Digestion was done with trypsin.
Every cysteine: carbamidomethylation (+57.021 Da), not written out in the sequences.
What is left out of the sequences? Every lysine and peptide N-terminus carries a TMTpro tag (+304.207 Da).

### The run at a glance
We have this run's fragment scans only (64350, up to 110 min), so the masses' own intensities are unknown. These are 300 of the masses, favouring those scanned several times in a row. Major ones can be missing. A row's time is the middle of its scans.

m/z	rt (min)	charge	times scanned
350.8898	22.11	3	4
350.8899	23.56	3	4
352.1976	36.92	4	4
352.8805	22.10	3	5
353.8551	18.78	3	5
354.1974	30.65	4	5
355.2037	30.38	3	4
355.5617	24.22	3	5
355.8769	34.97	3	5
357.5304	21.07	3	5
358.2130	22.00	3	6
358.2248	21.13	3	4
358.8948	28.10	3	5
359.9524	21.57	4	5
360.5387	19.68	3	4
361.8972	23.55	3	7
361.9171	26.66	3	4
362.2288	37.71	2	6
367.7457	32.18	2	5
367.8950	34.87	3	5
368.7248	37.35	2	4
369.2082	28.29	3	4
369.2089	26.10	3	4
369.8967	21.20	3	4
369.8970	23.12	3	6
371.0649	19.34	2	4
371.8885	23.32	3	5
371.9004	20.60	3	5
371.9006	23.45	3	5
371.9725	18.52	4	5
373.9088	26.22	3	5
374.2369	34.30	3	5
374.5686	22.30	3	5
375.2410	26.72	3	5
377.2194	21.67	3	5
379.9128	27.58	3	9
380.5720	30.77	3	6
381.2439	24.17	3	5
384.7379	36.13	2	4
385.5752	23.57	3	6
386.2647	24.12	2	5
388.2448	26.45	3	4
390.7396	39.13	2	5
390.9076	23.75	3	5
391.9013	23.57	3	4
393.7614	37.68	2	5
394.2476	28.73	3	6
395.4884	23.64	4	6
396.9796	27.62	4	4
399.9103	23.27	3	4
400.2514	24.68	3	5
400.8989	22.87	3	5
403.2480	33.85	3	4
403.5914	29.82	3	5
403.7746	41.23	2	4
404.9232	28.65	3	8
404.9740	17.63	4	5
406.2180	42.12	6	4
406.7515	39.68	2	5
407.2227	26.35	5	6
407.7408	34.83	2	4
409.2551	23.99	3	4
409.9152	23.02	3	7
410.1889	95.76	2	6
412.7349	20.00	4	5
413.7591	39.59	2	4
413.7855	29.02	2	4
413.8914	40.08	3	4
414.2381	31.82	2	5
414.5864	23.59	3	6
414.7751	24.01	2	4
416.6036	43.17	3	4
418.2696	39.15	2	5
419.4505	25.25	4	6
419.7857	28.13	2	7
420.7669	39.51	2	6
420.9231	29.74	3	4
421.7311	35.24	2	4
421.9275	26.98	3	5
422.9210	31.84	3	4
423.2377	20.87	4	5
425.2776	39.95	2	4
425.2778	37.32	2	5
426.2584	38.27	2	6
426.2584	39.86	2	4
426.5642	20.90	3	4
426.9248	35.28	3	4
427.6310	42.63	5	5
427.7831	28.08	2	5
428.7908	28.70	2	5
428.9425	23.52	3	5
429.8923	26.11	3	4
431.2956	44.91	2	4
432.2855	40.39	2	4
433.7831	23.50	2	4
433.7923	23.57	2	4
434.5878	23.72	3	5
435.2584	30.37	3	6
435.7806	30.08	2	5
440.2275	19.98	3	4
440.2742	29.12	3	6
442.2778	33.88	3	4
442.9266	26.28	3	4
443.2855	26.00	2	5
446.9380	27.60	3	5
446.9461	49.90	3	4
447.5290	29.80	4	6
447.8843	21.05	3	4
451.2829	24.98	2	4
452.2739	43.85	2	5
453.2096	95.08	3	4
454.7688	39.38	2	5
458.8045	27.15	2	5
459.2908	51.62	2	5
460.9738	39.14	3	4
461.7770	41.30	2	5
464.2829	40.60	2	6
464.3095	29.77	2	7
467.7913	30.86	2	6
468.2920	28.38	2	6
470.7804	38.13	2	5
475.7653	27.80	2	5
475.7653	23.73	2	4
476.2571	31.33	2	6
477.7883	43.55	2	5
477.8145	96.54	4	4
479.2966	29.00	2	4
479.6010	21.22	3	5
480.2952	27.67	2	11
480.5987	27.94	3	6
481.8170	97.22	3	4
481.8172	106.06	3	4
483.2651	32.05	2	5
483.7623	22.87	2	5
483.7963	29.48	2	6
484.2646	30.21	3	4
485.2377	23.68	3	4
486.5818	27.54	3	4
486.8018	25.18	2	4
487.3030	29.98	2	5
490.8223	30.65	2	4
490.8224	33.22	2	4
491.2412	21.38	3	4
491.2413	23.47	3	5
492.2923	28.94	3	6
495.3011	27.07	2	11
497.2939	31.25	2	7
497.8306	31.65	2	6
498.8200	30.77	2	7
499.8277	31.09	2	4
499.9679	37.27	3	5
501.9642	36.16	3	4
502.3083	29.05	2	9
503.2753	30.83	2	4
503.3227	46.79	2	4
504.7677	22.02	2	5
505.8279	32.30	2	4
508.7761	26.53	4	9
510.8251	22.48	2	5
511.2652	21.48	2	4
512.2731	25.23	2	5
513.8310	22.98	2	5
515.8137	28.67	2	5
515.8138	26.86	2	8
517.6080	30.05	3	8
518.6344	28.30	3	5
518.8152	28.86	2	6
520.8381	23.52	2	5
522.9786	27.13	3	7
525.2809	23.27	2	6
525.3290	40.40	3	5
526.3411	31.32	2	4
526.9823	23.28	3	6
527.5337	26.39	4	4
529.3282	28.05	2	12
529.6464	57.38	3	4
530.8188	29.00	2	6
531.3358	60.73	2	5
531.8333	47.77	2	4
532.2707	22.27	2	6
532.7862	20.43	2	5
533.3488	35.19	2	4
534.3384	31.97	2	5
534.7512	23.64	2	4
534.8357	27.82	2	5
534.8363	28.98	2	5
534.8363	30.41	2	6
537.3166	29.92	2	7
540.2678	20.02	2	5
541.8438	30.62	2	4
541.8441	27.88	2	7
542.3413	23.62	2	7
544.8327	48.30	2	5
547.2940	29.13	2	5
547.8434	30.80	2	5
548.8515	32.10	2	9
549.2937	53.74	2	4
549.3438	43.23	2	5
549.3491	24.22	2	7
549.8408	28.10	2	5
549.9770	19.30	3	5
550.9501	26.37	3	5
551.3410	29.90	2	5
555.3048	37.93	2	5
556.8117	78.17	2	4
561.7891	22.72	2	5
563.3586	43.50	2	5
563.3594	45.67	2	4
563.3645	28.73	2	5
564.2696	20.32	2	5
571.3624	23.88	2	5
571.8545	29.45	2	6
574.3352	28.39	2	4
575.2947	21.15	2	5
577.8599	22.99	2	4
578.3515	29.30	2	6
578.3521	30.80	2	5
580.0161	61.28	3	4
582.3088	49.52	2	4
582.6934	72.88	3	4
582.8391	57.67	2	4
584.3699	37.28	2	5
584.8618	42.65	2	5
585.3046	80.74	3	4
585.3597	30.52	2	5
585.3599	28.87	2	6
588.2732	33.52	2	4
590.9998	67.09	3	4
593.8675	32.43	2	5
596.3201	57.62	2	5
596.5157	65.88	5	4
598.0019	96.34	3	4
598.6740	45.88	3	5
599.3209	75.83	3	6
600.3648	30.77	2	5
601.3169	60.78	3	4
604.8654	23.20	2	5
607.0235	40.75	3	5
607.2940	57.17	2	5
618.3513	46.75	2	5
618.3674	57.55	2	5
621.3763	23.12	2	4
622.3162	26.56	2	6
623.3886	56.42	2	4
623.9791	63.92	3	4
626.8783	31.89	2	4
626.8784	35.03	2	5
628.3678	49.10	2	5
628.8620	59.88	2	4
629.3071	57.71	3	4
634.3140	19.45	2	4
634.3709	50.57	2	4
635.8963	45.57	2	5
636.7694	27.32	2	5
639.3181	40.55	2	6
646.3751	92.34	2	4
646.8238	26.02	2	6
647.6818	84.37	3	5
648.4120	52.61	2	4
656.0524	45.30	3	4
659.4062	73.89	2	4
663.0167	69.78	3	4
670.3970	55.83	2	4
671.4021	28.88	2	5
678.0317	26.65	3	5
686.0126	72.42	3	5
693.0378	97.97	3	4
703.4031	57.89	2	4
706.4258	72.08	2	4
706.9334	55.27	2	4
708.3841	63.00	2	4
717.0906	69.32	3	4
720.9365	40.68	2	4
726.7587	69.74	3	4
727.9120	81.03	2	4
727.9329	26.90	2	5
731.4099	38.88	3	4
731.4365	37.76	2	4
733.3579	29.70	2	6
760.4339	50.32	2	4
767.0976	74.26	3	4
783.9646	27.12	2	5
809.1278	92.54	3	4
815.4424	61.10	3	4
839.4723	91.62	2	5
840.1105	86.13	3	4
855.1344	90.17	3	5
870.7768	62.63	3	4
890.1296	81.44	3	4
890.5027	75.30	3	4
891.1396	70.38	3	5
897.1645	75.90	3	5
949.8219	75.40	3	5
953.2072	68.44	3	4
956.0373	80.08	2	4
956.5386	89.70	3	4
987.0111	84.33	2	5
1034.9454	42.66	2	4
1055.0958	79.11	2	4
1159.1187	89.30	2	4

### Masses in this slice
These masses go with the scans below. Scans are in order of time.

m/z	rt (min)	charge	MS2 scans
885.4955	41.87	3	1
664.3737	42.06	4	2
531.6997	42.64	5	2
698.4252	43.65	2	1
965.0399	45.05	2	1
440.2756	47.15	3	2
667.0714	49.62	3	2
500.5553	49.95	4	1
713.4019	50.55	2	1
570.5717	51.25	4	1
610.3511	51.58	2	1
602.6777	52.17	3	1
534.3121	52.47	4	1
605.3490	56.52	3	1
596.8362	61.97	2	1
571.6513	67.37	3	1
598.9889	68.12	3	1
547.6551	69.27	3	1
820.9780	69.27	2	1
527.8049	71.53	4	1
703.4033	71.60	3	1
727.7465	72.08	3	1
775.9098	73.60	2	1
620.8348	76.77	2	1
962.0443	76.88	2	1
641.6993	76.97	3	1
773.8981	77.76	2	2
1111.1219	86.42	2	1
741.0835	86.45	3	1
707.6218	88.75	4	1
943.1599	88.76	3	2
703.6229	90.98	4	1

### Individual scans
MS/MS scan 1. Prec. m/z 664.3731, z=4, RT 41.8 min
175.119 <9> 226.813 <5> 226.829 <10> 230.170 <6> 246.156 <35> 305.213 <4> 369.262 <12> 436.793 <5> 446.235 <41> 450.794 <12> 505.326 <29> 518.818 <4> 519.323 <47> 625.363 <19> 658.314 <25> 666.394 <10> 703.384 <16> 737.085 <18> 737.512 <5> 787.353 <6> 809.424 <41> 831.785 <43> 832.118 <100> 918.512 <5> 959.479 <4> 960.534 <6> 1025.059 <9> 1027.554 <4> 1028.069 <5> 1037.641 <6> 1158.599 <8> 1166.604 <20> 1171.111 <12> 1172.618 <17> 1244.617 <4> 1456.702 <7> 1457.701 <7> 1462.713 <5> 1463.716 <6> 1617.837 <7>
Interpreted peaks: 175.119 [y1] | 246.156 [y2] | 305.213 [intact tag] | 369.262 [b1++] | 446.235 [y4] | 450.794 [b2++] | 519.323 [b3++] | 625.363 [b5++] | 658.314 [y6] | 666.394 [b9+++] | 703.384 [y10++] | 737.085 [b11+++] | 737.512 [b1] | 787.353 [y7] | 809.424 [y12++] | 959.479 [y14++] | 960.534 [internal-PDVSKE] | 1037.641 [b3] | 1617.837 [y12]
Leading candidate: KYHPDVSKEPDAEAR
Conf.: near certain
Competing matches: none found

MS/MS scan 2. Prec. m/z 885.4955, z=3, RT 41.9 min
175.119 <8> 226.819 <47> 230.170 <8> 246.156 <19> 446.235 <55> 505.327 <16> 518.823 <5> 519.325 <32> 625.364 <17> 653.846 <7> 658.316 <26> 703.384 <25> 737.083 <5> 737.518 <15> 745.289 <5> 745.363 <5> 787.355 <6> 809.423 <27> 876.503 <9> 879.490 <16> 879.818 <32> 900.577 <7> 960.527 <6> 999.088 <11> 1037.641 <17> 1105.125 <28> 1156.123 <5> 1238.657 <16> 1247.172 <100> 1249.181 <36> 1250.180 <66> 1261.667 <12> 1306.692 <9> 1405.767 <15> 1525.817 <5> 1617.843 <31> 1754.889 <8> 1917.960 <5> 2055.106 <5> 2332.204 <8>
The same neutral mass as scan 1, in a different charge state and at about the same time. Shared peaks include scan 1's y1, y2, y4, y6, y7, y10++, y12 and y12++.
Interpreted peaks: 175.119 [y1] | 246.156 [y2] | 446.235 [y4] | 519.325 [b3++] | 625.364 [b5++] | 653.846 [y9++] | 658.316 [y6] | 703.384 [y10++] | 737.518 [b1] | 787.355 [y7] | 809.423 [y12++] | 879.490 [parent-H2O+++] | 879.818 [parent-NH3+++] | 900.577 [b2] | 960.527 [internal-PDVSKE] | 999.088 [b9++] | 1037.641 [b3] | 1105.125 [b11++] | 1306.692 [y9] | 1405.767 [y10] | 1617.843 [y12] | 1754.889 [y13] | 1917.960 [y14]
Leading candidate: KYHPDVSKEPDAEAR
Conf.: near certain
Competing matches: none found

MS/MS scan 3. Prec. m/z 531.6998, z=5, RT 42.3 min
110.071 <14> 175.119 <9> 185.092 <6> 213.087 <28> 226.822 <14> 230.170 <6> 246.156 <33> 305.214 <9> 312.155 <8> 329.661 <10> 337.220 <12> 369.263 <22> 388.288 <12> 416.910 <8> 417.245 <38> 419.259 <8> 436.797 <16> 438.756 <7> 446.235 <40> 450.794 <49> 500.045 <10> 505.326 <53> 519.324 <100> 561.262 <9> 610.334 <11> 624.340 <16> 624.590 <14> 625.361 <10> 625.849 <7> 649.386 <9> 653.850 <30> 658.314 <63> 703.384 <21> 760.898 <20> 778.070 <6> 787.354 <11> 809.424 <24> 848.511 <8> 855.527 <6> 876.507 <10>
The same neutral mass as scan 1, at another charge and at about the same time. Recurring here: scan 1's b5++, y1, y2, y4, y6, y7, y10++ and y12++.
Interpreted peaks: 110.071 [Imm-H] | 175.119 [y1] | 185.092 [internal-PD-CO] | 213.087 [internal-PD] | 246.156 [y2] | 305.214 [intact tag] | 312.155 [internal-PDV] | 329.661 [y6++] | 369.263 [b1++] | 417.245 [b5+++] | 446.235 [y4] | 450.794 [b2++] | 519.324 [b3++] | 561.262 [y5] | 610.334 [y8++] | 625.361 [b5++] | 649.386 [internal-SKE] | 653.850 [y9++] | 658.314 [y6] | 703.384 [y10++] | 760.898 [y11++] | 787.354 [y7] | 809.424 [y12++]
Leading candidate: KYHPDVSKEPDAEAR
Conf.: near certain
Competing matches: none found

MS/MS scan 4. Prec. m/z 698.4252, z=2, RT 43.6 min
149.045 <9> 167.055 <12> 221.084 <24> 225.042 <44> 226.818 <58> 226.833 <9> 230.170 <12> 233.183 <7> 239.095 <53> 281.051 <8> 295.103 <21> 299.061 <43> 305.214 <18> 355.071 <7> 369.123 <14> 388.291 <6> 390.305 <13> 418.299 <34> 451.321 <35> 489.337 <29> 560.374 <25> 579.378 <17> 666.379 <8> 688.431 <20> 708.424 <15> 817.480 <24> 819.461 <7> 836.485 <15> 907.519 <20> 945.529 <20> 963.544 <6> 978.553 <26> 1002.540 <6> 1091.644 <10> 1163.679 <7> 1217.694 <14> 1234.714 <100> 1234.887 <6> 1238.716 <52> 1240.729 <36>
Interpreted peaks: 305.214 [intact tag] | 390.305 [a1] | 418.299 [b1] | 451.321 [y1] | 489.337 [b2] | 560.374 [b3] | 579.378 [y2] | 688.431 [b4] | 708.424 [y3] | 817.480 [b5] | 819.461 [y4-NH3] | 836.485 [y4] | 907.519 [y5] | 945.529 [b6] | 978.553 [y6]
Leading candidate: LAAQEQK
Conf.: near certain
Competing matches: none found

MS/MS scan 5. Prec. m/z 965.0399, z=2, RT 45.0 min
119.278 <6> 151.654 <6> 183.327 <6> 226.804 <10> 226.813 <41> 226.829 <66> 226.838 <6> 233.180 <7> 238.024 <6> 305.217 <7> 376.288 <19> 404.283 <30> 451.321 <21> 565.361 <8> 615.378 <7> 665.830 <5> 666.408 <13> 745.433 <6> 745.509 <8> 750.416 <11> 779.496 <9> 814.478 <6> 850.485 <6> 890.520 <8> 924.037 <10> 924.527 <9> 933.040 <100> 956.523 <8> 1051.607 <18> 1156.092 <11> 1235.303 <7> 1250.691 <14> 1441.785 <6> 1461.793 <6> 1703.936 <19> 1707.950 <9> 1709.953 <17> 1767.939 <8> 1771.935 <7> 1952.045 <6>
Interpreted peaks: 305.217 [intact tag] | 376.288 [a1] | 404.283 [b1] | 451.321 [y1] | 565.361 [y2] | 615.378 [b3-CH4SO] | 666.408 [y3] | 750.416 [b4] | 779.496 [y4] | 814.478 [b5-CH4SO] | 890.520 [y5-NH3] | 933.040 [parent-CH4SO++] | 956.523 [parent-NH3++] | 1051.607 [y7] | 1250.691 [y9] | 1461.793 [y11-CH4SO]
Leading candidate: VM(ox)QAQGSQLTNK
Conf.: near certain
Competing matches: none found

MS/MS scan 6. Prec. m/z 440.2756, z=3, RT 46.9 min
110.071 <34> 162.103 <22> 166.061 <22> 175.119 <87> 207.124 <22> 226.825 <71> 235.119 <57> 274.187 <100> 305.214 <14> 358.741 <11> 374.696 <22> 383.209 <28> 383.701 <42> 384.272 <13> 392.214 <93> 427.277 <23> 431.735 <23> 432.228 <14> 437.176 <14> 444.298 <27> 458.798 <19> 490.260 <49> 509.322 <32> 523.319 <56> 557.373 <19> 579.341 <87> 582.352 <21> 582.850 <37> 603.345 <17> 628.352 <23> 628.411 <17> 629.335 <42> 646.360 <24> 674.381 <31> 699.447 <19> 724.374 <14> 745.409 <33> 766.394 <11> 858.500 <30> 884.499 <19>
Interpreted peaks: 175.119 [y1] | 274.187 [y2] | 305.214 [intact tag] | 358.741 [b4++] | 458.798 [b6++] | 490.260 [y4] | 523.319 [b7++] | 557.373 [b2-NH3] | 603.345 [y5] | 628.411 [b3-NH3] | 674.381 [y6] | 699.447 [b4-NH3] | 858.500 [y8]
Leading candidate: RIAAISEVR
Conf.: near certain
Competing matches: none found

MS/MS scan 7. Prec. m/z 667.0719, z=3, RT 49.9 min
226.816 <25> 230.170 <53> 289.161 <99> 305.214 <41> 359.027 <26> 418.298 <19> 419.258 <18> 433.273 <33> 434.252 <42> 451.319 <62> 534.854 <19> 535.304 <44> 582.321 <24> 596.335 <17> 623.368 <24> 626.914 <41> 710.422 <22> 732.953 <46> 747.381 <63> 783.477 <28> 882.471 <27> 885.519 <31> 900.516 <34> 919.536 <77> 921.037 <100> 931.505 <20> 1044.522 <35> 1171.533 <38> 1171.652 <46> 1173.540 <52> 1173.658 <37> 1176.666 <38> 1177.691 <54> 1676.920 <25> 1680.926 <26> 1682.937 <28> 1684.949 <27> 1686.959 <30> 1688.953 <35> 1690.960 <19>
Interpreted peaks: 305.214 [intact tag] | 434.252 [b1] | 451.319 [y1] | 534.854 [y4++] | 535.304 [b2] | 626.914 [y6++] | 732.953 [y8++] | 747.381 [b4] | 783.477 [y9++] | 931.505 [b6]
Leading candidate: ETPDLAANKK
Conf.: near certain
Competing matches: none found

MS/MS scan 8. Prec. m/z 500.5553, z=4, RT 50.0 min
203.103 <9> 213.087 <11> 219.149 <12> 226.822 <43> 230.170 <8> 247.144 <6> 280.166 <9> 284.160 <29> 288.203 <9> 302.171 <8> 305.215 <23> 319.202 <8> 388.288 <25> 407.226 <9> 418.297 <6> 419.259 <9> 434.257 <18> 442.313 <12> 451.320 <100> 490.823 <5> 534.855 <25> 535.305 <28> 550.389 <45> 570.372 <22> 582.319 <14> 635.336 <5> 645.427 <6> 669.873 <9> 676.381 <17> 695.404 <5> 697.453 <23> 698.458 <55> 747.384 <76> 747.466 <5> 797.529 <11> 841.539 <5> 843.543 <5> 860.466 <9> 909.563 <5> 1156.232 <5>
The same neutral mass as scan 7, at another charge and at about the same time. Recurring here: scan 7's b1, b2, b4, y1 and y4++.
Interpreted peaks: 213.087 [internal-PD] | 305.215 [intact tag] | 434.257 [b1] | 442.313 [y2++] | 451.320 [y1] | 490.823 [y3-NH3++] | 534.855 [y4++] | 535.305 [b2] | 570.372 [y5++] | 747.384 [b4] | 860.466 [b5]
Leading candidate: ETPDLAANKK
Conf.: near certain
Competing matches: none found

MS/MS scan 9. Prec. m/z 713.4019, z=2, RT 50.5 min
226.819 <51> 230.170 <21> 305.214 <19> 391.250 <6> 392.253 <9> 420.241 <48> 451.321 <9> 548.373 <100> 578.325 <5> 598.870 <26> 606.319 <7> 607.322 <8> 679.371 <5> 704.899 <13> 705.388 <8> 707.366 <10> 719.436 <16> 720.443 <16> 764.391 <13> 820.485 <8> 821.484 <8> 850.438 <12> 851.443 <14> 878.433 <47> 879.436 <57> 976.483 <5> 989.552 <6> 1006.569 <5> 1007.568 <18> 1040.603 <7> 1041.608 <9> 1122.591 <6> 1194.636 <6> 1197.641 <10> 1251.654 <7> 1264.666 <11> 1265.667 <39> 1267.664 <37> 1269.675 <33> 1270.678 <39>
Interpreted peaks: 305.214 [intact tag] | 420.241 [b1] | 451.321 [y1] | 548.373 [y2] | 578.325 [a2] | 606.319 [b2] | 679.371 [a3] | 707.366 [b3] | 719.436 [y4] | 764.391 [b4] | 820.485 [y5] | 821.484 [y5 iso1] | 850.438 [a5] | 878.433 [b5] | 1006.569 [y6]
Leading candidate: DWTGNPK
Conf.: near certain
Competing matches: none found

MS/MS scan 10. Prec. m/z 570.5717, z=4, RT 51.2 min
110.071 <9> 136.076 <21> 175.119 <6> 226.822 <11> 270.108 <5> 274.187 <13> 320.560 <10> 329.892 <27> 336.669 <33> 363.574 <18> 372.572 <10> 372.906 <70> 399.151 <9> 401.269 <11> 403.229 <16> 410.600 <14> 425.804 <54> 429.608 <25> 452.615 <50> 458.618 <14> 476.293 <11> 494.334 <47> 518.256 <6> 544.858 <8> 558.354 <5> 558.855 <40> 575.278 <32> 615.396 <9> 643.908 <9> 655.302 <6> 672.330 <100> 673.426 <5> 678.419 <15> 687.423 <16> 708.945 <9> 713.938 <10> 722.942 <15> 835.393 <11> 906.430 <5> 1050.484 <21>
Interpreted peaks: 110.071 [Imm-H] | 136.076 [Imm-Y] | 175.119 [y1] | 270.108 [internal-PGD] | 274.187 [y2] | 329.892 [b3+++] | 336.669 [y6++] | 372.906 [b4+++] | 399.151 [internal-PGDE] | 403.229 [y3] | 410.600 [b5+++] | 425.804 [b2++] | 429.608 [b6+++] | 458.618 [b7+++] | 494.334 [b3++] | 518.256 [y4] | 558.855 [b4++] | 575.278 [y5] | 615.396 [b5++] | 643.908 [b6++] | 655.302 [y6-NH3] | 672.330 [y6] | 678.419 [b7-H2O++] | 687.423 [b7++] | 713.938 [b8-H2O++] | 722.942 [b8++] | 835.393 [y7] | 906.430 [y8] | 1050.484 [y10]
Leading candidate: IKHEIGSAYPGDEVR
Conf.: near certain
Competing matches: none found

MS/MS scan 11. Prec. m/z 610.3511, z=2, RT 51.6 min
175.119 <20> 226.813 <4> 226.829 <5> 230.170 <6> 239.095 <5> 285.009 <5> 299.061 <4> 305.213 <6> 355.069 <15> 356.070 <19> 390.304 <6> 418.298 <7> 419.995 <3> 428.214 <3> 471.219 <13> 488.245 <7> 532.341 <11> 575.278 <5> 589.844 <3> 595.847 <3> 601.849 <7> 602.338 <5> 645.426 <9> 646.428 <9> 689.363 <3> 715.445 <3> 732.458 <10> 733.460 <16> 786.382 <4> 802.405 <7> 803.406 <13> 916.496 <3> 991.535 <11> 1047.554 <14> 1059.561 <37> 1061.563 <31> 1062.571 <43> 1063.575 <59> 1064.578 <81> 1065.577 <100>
Interpreted peaks: 175.119 [y1] | 305.213 [intact tag] | 390.304 [a1] | 418.298 [b1] | 471.219 [y4-NH3] | 488.245 [y4] | 532.341 [b2] | 575.278 [y5] | 645.426 [b3] | 732.458 [b4] | 802.405 [y7]
Leading candidate: LNLSPSER
Conf.: near certain
Competing matches: none found

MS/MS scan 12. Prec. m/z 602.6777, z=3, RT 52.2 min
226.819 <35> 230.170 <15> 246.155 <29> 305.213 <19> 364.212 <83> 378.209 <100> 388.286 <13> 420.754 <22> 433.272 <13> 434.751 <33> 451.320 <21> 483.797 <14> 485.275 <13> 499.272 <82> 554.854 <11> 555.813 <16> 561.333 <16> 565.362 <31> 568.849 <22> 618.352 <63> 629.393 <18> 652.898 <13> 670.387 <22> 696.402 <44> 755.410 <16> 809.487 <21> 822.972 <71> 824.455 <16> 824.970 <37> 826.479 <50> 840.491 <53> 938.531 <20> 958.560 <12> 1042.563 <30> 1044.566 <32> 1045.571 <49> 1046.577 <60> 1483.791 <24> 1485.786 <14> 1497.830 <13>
Interpreted peaks: 305.213 [intact tag] | 378.209 [b4++] | 433.272 [b1] | 434.751 [b5++] | 451.320 [y1] | 499.272 [b6++] | 555.813 [b7++] | 561.333 [b2] | 565.362 [y2] | 618.352 [b3] | 696.402 [y3] | 755.410 [b4] | 809.487 [y4] | 938.531 [y5]
Leading candidate: QQGHLEIMNK
Conf.: near certain
Competing matches: none found

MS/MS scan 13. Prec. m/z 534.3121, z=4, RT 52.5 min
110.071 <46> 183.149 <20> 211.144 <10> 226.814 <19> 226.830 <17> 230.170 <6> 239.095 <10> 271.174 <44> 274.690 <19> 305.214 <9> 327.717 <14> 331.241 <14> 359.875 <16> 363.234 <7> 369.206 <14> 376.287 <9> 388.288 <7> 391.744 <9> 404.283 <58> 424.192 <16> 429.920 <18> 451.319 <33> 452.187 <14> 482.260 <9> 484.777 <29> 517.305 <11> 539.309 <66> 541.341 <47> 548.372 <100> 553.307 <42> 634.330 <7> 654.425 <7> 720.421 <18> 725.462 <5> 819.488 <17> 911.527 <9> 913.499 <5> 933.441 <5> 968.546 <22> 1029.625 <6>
Interpreted peaks: 110.071 [Imm-H] | 183.149 [internal-PI-CO] | 211.144 [internal-PI] | 271.174 [b2++] | 274.690 [y2++] | 305.214 [intact tag] | 327.717 [b3++] | 363.234 [b4++] | 369.206 [b8+++] | 376.287 [a1] | 391.744 [b5++] | 404.283 [b1] | 451.319 [y1] | 482.260 [internal-PIVGD] | 484.777 [b7++] | 541.341 [b2] | 548.372 [y2] | 553.307 [b8++] | 654.425 [b3] | 720.421 [y4] | 725.462 [b4] | 819.488 [y5] | 911.527 [b6] | 968.546 [b7] | 1029.625 [y7]
Leading candidate: VHLAGEGHPIVGDPK
Conf.: near certain
Competing matches: none found

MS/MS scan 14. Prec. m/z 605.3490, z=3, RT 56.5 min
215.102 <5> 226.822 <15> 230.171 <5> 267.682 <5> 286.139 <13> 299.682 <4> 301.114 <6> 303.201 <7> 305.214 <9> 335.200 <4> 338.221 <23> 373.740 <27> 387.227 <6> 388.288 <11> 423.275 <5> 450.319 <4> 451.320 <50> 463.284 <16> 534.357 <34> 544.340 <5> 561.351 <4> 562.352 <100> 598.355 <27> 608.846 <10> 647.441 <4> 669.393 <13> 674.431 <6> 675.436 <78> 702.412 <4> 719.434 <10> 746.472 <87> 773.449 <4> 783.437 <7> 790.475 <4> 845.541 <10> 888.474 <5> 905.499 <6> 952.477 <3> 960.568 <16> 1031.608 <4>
Interpreted peaks: 215.102 [internal-VD] | 267.682 [y2-CH4SO++] | 286.139 [internal-AVD] | 299.682 [y2++] | 301.114 [internal-DAN] | 303.201 [y3-CH4SO++] | 305.214 [intact tag] | 335.200 [y3++] | 451.320 [y1] | 463.284 [b2] | 534.357 [a3] | 544.340 [b3-H2O] | 562.352 [b3] | 598.355 [y2] | 647.441 [a4] | 669.393 [y3] | 675.436 [b4] | 719.434 [y4-CH4SO] | 746.472 [b5] | 783.437 [y4] | 790.475 [y5-CH4SO] | 845.541 [b6] | 905.499 [y6-CH4SO] | 952.477 [y6-NH3] | 960.568 [b7] | 1031.608 [b8]
Leading candidate: GTVIAVDANAM(ox)K
Conf.: near certain
Competing matches: none found

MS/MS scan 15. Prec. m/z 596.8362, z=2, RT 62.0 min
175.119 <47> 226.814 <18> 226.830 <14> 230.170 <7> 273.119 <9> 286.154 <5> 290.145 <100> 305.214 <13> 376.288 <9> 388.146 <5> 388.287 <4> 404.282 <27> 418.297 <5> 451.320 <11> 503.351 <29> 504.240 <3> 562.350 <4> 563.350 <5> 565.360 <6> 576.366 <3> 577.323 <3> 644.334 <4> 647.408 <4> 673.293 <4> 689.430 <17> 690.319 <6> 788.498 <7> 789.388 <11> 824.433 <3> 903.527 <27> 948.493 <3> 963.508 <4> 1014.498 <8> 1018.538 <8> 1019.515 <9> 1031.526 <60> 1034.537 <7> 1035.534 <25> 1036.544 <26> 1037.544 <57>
Interpreted peaks: 175.119 [y1] | 273.119 [y2-NH3] | 286.154 [internal-VW] | 290.145 [y2] | 305.214 [intact tag] | 376.288 [a1] | 388.146 [y3-NH3] | 404.282 [b1] | 503.351 [b2] | 504.240 [y4] | 673.293 [y5-NH3] | 689.430 [b3] | 690.319 [y5] | 788.498 [b4] | 789.388 [y6] | 903.527 [b5]
Leading candidate: VVWVDDR
Conf.: near certain
Competing matches: none found

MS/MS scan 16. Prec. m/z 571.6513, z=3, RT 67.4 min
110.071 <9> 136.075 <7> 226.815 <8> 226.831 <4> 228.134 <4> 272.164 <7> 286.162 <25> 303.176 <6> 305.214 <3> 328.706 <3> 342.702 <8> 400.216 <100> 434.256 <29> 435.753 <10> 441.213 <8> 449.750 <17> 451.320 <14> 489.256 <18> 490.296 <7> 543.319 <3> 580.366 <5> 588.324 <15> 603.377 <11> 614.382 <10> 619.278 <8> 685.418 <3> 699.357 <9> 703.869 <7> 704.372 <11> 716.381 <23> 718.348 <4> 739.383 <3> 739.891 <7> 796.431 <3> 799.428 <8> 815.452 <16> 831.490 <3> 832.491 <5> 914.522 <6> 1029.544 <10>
Interpreted peaks: 110.071 [Imm-H] | 228.134 [internal-VQ] | 286.162 [b2++] | 303.176 [y3] | 305.214 [intact tag] | 342.702 [b3++] | 400.216 [b4++] | 434.256 [b1] | 449.750 [b5++] | 489.256 [y4] | 543.319 [a2] | 588.324 [y5] | 699.357 [y6-NH3] | 716.381 [y6] | 799.428 [b4] | 815.452 [y7] | 914.522 [y8] | 1029.544 [y9]
Leading candidate: EHLDVVQVWAGR
Conf.: near certain
Competing matches: none found
Another precursor seems to contribute: GAGLLDYVNSENR, 3+, precursor 571.30. Ions: 490.296 [b3] | 603.377 [b4] | 619.278 [y5] | 718.348 [y6] | 831.490 [b6]

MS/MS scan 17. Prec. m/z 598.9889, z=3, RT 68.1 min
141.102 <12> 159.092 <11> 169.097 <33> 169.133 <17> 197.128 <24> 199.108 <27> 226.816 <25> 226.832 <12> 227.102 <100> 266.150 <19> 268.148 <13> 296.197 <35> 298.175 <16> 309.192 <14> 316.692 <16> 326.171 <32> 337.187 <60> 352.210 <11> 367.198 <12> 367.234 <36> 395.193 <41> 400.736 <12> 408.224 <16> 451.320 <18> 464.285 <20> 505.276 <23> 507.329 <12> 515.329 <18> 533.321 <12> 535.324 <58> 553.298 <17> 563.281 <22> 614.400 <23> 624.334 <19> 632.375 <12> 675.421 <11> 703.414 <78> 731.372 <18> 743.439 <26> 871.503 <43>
Interpreted peaks: 159.092 [Imm-W] | 515.329 [y4] | 553.298 [b2] | 614.400 [y5] | 624.334 [b3] | 743.439 [y6]
Leading candidate: TM(ox)AANGWEVIQVR
Conf.: very likely
Competing matches: none found

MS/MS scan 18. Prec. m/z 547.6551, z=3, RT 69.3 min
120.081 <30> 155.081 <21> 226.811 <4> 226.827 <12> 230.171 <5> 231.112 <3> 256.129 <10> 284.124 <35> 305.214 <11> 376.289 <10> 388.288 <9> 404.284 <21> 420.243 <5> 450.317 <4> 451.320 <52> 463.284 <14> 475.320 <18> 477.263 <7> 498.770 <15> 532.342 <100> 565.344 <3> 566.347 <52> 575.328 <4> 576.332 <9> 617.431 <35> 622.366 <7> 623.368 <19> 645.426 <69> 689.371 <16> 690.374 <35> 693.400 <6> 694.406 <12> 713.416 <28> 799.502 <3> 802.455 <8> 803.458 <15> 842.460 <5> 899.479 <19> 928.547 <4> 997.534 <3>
Interpreted peaks: 120.081 [Imm-F] | 155.081 [internal-PG] | 284.124 [internal-PGE] | 305.214 [intact tag] | 376.289 [a1] | 404.284 [b1] | 451.320 [y1] | 475.320 [b2] | 498.770 [y6++] | 532.342 [b3] | 566.347 [y2] | 617.431 [a4] | 645.426 [b4] | 713.416 [y3] | 799.502 [b6] | 842.460 [y4] | 899.479 [y5] | 928.547 [b7]
Leading candidate: VAGIPGEFDK
Conf.: near certain
Competing matches: none found

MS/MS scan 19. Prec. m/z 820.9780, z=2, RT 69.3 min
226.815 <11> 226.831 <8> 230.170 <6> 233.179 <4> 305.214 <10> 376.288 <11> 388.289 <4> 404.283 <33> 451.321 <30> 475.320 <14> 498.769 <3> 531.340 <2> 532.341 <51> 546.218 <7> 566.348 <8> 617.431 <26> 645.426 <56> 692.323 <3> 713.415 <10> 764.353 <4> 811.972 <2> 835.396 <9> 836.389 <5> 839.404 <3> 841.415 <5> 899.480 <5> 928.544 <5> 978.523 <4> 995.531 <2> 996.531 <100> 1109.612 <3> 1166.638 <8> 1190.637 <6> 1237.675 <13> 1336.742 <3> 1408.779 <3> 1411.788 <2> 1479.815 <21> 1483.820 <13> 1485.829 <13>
Same neutral mass as scan 18, in a different charge state and at about the same time. The peaks in common include that scan's b3, b4, b7, y1, y2, y3, y5 and y6++.
Interpreted peaks: 305.214 [intact tag] | 376.288 [a1] | 404.283 [b1] | 451.321 [y1] | 475.320 [b2] | 498.769 [y6++] | 532.341 [b3] | 546.218 [internal-PGEFD] | 566.348 [y2] | 617.431 [a4] | 645.426 [b4] | 713.415 [y3] | 811.972 [parent-H2O++] | 899.480 [y5] | 928.544 [b7] | 978.523 [y6-H2O] | 996.531 [y6] | 1109.612 [y7] | 1166.638 [y8] | 1190.637 [b9] | 1237.675 [y9]
Leading candidate: VAGIPGEFDK
Conf.: near certain
Competing matches: none found

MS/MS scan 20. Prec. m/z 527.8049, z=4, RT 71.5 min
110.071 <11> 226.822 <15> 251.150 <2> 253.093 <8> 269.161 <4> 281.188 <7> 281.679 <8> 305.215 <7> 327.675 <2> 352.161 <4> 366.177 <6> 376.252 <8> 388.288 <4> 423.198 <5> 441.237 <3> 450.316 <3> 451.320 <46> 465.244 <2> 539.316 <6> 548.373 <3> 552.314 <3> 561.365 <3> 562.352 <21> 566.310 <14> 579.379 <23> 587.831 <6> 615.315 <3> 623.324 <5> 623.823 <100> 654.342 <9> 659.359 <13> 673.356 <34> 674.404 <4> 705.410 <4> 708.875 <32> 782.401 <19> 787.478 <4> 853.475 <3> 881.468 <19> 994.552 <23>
Interpreted peaks: 110.071 [Imm-H] | 251.150 [internal-LH] | 253.093 [internal-HD] | 281.679 [y2-NH3++] | 305.215 [intact tag] | 352.161 [internal-HDV] | 366.177 [internal-LHD] | 376.252 [b1] | 423.198 [internal-HDVA] | 451.320 [y1] | 465.244 [internal-VLHD] | 539.316 [b2] | 561.365 [y2-H2O] | 562.352 [y2-NH3] | 566.310 [b7++] | 579.379 [y2] | 615.315 [b8-NH3++] | 623.823 [b8++] | 654.342 [b3] | 673.356 [b9++] | 708.875 [b10++] | 782.401 [b4] | 853.475 [a5] | 881.468 [b5] | 994.552 [b6]
Leading candidate: AYDQVLHDVAIQK
Conf.: near certain
Competing matches: none found

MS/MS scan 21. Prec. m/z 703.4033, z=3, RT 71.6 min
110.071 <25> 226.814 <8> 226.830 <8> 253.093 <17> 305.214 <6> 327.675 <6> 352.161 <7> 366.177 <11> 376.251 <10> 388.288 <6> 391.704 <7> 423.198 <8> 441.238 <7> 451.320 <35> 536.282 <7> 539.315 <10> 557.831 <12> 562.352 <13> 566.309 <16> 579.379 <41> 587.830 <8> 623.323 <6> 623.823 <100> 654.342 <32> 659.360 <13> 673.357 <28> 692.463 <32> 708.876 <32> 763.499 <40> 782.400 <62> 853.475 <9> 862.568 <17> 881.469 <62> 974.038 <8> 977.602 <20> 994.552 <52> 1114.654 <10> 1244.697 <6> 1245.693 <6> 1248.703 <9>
The same neutral mass as scan 20, at another charge and at about the same time. Recurring here: that scan's b5, b6, b7++, b8++, b9++, b10++, y1 and y2.
Interpreted peaks: 110.071 [Imm-H] | 253.093 [internal-HD] | 305.214 [intact tag] | 352.161 [internal-HDV] | 366.177 [internal-LHD] | 376.251 [b1] | 423.198 [internal-HDVA] | 451.320 [y1] | 539.315 [b2] | 557.831 [y7++] | 562.352 [y2-NH3] | 566.309 [b7++] | 579.379 [y2] | 623.823 [b8++] | 654.342 [b3] | 673.357 [b9++] | 692.463 [y3] | 708.876 [b10++] | 763.499 [y4] | 782.400 [b4] | 853.475 [a5] | 862.568 [y5] | 881.469 [b5] | 977.602 [y6] | 994.552 [b6] | 1114.654 [y7]
Leading candidate: AYDQVLHDVAIQK
Conf.: near certain
Competing matches: none found

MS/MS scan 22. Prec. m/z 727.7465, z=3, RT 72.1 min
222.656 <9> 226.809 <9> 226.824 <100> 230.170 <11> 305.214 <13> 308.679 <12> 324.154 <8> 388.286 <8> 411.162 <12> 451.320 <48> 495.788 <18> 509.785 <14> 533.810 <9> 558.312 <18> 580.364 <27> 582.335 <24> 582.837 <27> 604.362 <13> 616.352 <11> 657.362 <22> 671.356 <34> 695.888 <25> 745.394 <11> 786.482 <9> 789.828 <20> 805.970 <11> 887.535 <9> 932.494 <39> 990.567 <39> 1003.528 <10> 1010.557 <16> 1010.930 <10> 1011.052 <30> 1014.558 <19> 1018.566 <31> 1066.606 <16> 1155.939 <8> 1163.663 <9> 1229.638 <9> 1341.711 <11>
Interpreted peaks: 305.214 [intact tag] | 324.154 [internal-PPQ(deam)] | 451.320 [y1] | 509.785 [b6++] | 533.810 [y6++] | 558.312 [b7++] | 580.364 [y2] | 582.335 [y7++] | 582.837 [y7++ iso1] | 671.356 [b9++] | 786.482 [b4] | 887.535 [b5] | 990.567 [a6] | 1018.566 [b6] | 1066.606 [y6] | 1163.663 [y7] | 1341.711 [b9]
Leading candidate: RVPETMPPQ(deam)LFEK
Conf.: near certain
Competing matches: none found

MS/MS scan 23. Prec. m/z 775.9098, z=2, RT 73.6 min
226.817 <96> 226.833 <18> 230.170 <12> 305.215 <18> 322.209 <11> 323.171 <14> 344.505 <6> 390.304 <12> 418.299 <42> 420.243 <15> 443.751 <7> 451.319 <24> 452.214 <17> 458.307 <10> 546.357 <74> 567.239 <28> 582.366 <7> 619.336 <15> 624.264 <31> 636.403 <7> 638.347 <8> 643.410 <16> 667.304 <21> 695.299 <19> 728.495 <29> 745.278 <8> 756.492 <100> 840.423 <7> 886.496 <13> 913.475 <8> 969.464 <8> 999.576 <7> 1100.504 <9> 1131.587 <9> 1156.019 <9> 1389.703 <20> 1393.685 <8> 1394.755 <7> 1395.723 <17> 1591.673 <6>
Interpreted peaks: 305.215 [intact tag] | 420.243 [b1] | 451.319 [y1] | 582.366 [y2] | 638.347 [b3] | 840.423 [b4] | 913.475 [y4] | 969.464 [b5] | 1100.504 [b6] | 1131.587 [y6]
Leading candidate: DAFW(ox)EMK
Conf.: toss-up
Competing matches: none found

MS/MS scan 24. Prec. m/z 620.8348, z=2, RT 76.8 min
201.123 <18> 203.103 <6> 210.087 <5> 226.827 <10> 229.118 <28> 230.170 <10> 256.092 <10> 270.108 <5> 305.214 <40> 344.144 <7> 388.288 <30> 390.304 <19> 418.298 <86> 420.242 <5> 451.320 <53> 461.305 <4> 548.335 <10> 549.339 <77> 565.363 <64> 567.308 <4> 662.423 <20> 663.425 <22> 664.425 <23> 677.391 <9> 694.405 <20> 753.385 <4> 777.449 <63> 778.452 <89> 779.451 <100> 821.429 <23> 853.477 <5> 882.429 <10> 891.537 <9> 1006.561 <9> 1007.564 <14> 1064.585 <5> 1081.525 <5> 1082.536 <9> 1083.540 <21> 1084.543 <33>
Interpreted peaks: 305.214 [intact tag] | 420.242 [b1] | 567.308 [b2] | 753.385 [b3] | 821.429 [y6] | 882.429 [b4]
Leading candidate: DFWELAR
Conf.: very likely
Competing matches: none found

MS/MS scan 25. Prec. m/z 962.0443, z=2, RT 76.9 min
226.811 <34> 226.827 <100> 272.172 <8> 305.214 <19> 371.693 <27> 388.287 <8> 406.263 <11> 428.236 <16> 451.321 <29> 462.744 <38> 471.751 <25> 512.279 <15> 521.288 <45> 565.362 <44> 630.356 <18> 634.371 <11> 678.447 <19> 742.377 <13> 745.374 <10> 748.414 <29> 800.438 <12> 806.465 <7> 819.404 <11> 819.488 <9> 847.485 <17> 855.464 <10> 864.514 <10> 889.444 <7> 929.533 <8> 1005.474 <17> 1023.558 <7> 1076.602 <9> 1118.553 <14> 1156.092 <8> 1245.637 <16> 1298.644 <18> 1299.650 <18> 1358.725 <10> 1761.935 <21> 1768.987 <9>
Interpreted peaks: 305.214 [intact tag] | 406.263 [b1] | 451.321 [y1] | 521.288 [b2] | 565.362 [y2] | 634.371 [b3] | 678.447 [y3] | 748.414 [b4] | 819.488 [a5] | 847.485 [b5] | 864.514 [y4] | 1076.602 [y6] | 1245.637 [b8] | 1358.725 [b9]
Leading candidate: TDLNVDPWINK
Conf.: near certain
Competing matches: none found
Another precursor seems to contribute: HEGNISVFGFEPM(ox)LGEGGYQAAPR, 3+, precursor 961.81. Ions: 272.172 [y2] | 742.377 [b4] | 819.404 [y8] | 855.464 [b5] | 1005.474 [y10] | 1118.553 [y11]

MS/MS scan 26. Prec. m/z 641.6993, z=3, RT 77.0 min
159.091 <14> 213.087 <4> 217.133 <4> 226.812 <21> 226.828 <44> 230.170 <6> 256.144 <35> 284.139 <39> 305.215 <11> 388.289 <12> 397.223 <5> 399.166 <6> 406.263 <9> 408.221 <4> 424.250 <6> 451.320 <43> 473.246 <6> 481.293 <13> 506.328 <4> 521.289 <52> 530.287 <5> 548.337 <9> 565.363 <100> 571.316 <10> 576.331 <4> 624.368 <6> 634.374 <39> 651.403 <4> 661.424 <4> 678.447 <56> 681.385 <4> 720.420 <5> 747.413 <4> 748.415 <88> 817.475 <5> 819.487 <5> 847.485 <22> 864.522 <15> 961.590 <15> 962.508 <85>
Same neutral mass as scan 25, in a different charge state and at about the same time. Recurring here: scan 25's b2, b3, b4, b5, y1, y2, y3 and y4.
Interpreted peaks: 159.091 [Imm-W] | 213.087 [internal-DP] | 256.144 [internal-PW-CO] | 284.139 [internal-PW] | 305.215 [intact tag] | 397.223 [internal-PWI] | 399.166 [internal-DPW] | 406.263 [b1] | 424.250 [y4-NH3++] | 451.320 [y1] | 481.293 [y5++] | 521.289 [b2] | 548.337 [y2-NH3] | 565.363 [y2] | 634.374 [b3] | 661.424 [y3-NH3] | 678.447 [y3] | 720.420 [a4] | 748.415 [b4] | 819.487 [a5] | 847.485 [b5] | 864.522 [y4] | 962.508 [b6]
Leading candidate: TDLNVDPWINK
Conf.: near certain
Competing matches: none found

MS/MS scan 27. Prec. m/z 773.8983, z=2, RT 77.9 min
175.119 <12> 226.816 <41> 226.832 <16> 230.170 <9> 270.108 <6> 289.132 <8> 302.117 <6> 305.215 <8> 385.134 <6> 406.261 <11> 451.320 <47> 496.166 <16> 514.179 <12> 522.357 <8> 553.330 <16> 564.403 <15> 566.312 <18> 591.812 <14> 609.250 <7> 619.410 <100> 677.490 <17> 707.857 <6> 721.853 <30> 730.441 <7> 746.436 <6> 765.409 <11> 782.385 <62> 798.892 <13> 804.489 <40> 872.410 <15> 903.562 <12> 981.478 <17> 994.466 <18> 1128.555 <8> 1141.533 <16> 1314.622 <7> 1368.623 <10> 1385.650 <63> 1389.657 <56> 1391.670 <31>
Interpreted peaks: 175.119 [y1] | 289.132 [y2-NH3] | 305.215 [intact tag] | 406.261 [b1] | 553.330 [b2] | 566.312 [y4] | 765.409 [b4] | 782.385 [y6] | 981.478 [b6] | 994.466 [y8] | 1128.555 [b7] | 1141.533 [y9]
Leading candidate: TFPDSEFLMR
Conf.: near certain
Competing matches: none found

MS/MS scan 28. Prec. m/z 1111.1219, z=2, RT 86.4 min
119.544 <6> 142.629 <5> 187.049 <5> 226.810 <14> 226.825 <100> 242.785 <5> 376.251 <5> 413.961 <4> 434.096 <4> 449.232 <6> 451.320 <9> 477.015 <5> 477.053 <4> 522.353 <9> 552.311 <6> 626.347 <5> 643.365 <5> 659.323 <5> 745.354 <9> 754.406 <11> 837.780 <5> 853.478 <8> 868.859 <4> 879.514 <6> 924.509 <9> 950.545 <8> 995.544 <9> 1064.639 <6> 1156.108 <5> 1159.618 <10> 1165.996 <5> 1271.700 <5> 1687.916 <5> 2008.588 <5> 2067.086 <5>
Interpreted peaks: 376.251 [b1] | 451.320 [y1] | 522.353 [y2] | 626.347 [b3] | 754.406 [b4] | 853.478 [b5] | 879.514 [y5] | 924.509 [b6] | 950.545 [y6] | 995.544 [b7] | 1271.700 [b9]
Leading candidate: ASYQVAAYLADEIAK
Conf.: near certain
Competing matches: none found

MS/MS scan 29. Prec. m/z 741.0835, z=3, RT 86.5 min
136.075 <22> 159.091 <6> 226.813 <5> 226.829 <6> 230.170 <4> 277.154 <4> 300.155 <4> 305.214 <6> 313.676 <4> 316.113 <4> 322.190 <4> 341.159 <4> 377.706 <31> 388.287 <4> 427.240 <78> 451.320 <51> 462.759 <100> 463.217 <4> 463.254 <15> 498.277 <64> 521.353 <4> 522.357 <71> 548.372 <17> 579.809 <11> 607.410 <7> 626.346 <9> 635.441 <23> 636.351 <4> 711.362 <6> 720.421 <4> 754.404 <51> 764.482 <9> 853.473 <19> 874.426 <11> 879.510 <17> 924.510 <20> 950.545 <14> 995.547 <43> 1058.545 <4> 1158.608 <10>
The same neutral mass as scan 28, at another charge and at about the same time. Shared peaks include scan 28's b4, b5, b6, b7, y1, y2, y5 and y6.
Interpreted peaks: 136.075 [Imm-Y] | 277.154 [internal-YL] | 300.155 [internal-LAD] | 305.214 [intact tag] | 316.113 [internal-ADE] | 451.320 [y1] | 463.217 [internal-YLAD] | 522.357 [y2] | 626.346 [b3] | 635.441 [y3] | 754.404 [b4] | 764.482 [y4] | 853.473 [b5] | 879.510 [y5] | 924.510 [b6] | 950.545 [y6] | 995.547 [b7] | 1158.608 [b8]
Leading candidate: ASYQVAAYLADEIAK
Conf.: near certain
Competing matches: none found

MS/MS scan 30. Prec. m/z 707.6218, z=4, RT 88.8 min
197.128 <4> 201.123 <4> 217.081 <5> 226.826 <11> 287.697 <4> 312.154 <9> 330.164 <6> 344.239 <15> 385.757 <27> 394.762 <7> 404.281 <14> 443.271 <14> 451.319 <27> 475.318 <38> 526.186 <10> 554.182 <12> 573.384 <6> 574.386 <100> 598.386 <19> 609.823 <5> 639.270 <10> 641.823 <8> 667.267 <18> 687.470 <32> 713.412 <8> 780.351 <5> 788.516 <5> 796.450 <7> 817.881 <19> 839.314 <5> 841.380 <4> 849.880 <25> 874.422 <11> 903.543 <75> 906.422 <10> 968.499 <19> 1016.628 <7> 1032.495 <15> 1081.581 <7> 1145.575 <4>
Interpreted peaks: 217.081 [internal-TD] | 312.154 [internal-LTD-H2O] | 330.164 [internal-LTD] | 404.281 [b1] | 451.319 [y1] | 475.318 [b2] | 574.386 [b3] | 598.386 [y2] | 609.823 [y8-CH4SO++] | 641.823 [y8++] | 687.470 [b4] | 713.412 [y3] | 788.516 [b5] | 796.450 [y4-CH4SO] | 817.881 [y12-CH4SO++] | 849.880 [y12++] | 874.422 [y13-CH4SO++] | 903.543 [b6] | 906.422 [y13++] | 968.499 [y6-CH4SO] | 1016.628 [b7] | 1032.495 [y6] | 1081.581 [y7-CH4SO] | 1145.575 [y7]
Leading candidate: VAVLTDILGDEDHLGDM(ox)DFK
Conf.: near certain
Competing matches: none found

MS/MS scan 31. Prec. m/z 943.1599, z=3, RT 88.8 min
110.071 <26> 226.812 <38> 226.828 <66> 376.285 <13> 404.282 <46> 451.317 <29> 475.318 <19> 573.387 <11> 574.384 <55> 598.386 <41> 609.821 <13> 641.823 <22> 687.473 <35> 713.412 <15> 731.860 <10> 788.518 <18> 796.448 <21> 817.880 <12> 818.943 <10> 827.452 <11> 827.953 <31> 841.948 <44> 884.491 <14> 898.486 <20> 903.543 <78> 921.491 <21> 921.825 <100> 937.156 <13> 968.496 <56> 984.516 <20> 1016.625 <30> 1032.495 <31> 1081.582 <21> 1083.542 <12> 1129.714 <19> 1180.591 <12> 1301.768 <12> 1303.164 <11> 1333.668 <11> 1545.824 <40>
Same neutral mass as scan 30, in a different charge state and at about the same time. Recurring here: that scan's b5, b6, b7, y1, y2, y3, y6 and y8++.
Interpreted peaks: 110.071 [Imm-H] | 376.285 [a1] | 404.282 [b1] | 451.317 [y1] | 475.318 [b2] | 574.384 [b3] | 598.386 [y2] | 609.821 [y8-CH4SO++] | 641.823 [y8++] | 687.473 [b4] | 713.412 [y3] | 788.518 [b5] | 796.448 [y4-CH4SO] | 841.948 [b13++] | 898.486 [b14++] | 903.543 [b6] | 921.825 [parent-CH4SO+++] | 937.156 [parent-H2O+++] | 968.496 [y6-CH4SO] | 984.516 [b16++] | 1016.625 [b7] | 1032.495 [y6] | 1081.582 [y7-CH4SO] | 1129.714 [b8] | 1301.768 [b10] | 1333.668 [y9-CH4SO] | 1545.824 [b12]
Leading candidate: VAVLTDILGDEDHLGDM(ox)DFK
Conf.: near certain
Competing matches: none found

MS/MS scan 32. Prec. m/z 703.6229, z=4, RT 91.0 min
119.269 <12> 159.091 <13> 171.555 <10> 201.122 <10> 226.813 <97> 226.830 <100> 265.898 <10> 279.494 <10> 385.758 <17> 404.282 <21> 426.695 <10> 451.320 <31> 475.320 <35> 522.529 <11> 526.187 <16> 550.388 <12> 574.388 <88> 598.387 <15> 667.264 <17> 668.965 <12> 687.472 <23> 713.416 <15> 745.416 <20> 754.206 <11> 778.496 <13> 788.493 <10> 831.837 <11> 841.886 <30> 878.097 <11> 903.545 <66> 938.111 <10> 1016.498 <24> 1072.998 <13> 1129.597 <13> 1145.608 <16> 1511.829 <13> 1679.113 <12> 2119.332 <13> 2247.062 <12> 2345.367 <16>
Relative to scan 31, the neutral mass is about 16.00 Da lighter. The peaks in common include that scan's b1, b2, b3, b4, b6, y1, y2 and y3. Shifted by that mass: that scan's y6 to 1016.498.
Interpreted peaks: 404.282 [b1] | 451.320 [y1] | 475.320 [b2] | 574.388 [b3] | 598.387 [y2] | 687.472 [b4] | 713.416 [y3] | 841.886 [y12++] | 903.545 [b6] | 1016.498 [y6] | 1129.597 [y7]
Leading candidate: VAVLTDILGDEDHLGDMDFK
Conf.: near certain
Competing matches: none found

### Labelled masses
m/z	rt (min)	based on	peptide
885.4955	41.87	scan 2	KYHPDVSKEPDAEAR
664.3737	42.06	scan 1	KYHPDVSKEPDAEAR
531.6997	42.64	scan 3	KYHPDVSKEPDAEAR
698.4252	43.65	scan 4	LAAQEQK
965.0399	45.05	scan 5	VM(ox)QAQGSQLTNK
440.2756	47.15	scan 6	RIAAISEVR
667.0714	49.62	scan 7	ETPDLAANKK
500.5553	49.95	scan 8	ETPDLAANKK
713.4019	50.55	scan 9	DWTGNPK
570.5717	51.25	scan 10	IKHEIGSAYPGDEVR
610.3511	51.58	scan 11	LNLSPSER
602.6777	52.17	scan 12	QQGHLEIMNK
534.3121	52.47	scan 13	VHLAGEGHPIVGDPK
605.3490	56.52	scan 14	GTVIAVDANAM(ox)K
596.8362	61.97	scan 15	VVWVDDR
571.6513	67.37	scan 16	EHLDVVQVWAGR
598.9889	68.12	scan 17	TM(ox)AANGWEVIQVR
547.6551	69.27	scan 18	VAGIPGEFDK
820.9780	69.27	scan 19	VAGIPGEFDK
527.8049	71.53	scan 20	AYDQVLHDVAIQK
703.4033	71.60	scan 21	AYDQVLHDVAIQK
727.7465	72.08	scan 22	RVPETMPPQ(deam)LFEK
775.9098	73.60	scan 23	DAFW(ox)EMK (only a guess)
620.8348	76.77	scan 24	DFWELAR
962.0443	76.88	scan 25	TDLNVDPWINK
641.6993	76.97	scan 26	TDLNVDPWINK
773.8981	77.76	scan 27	TFPDSEFLMR
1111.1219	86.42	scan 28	ASYQVAAYLADEIAK
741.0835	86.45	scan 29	ASYQVAAYLADEIAK
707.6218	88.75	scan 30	VAVLTDILGDEDHLGDM(ox)DFK
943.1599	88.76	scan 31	VAVLTDILGDEDHLGDM(ox)DFK
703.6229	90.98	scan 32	VAVLTDILGDEDHLGDMDFK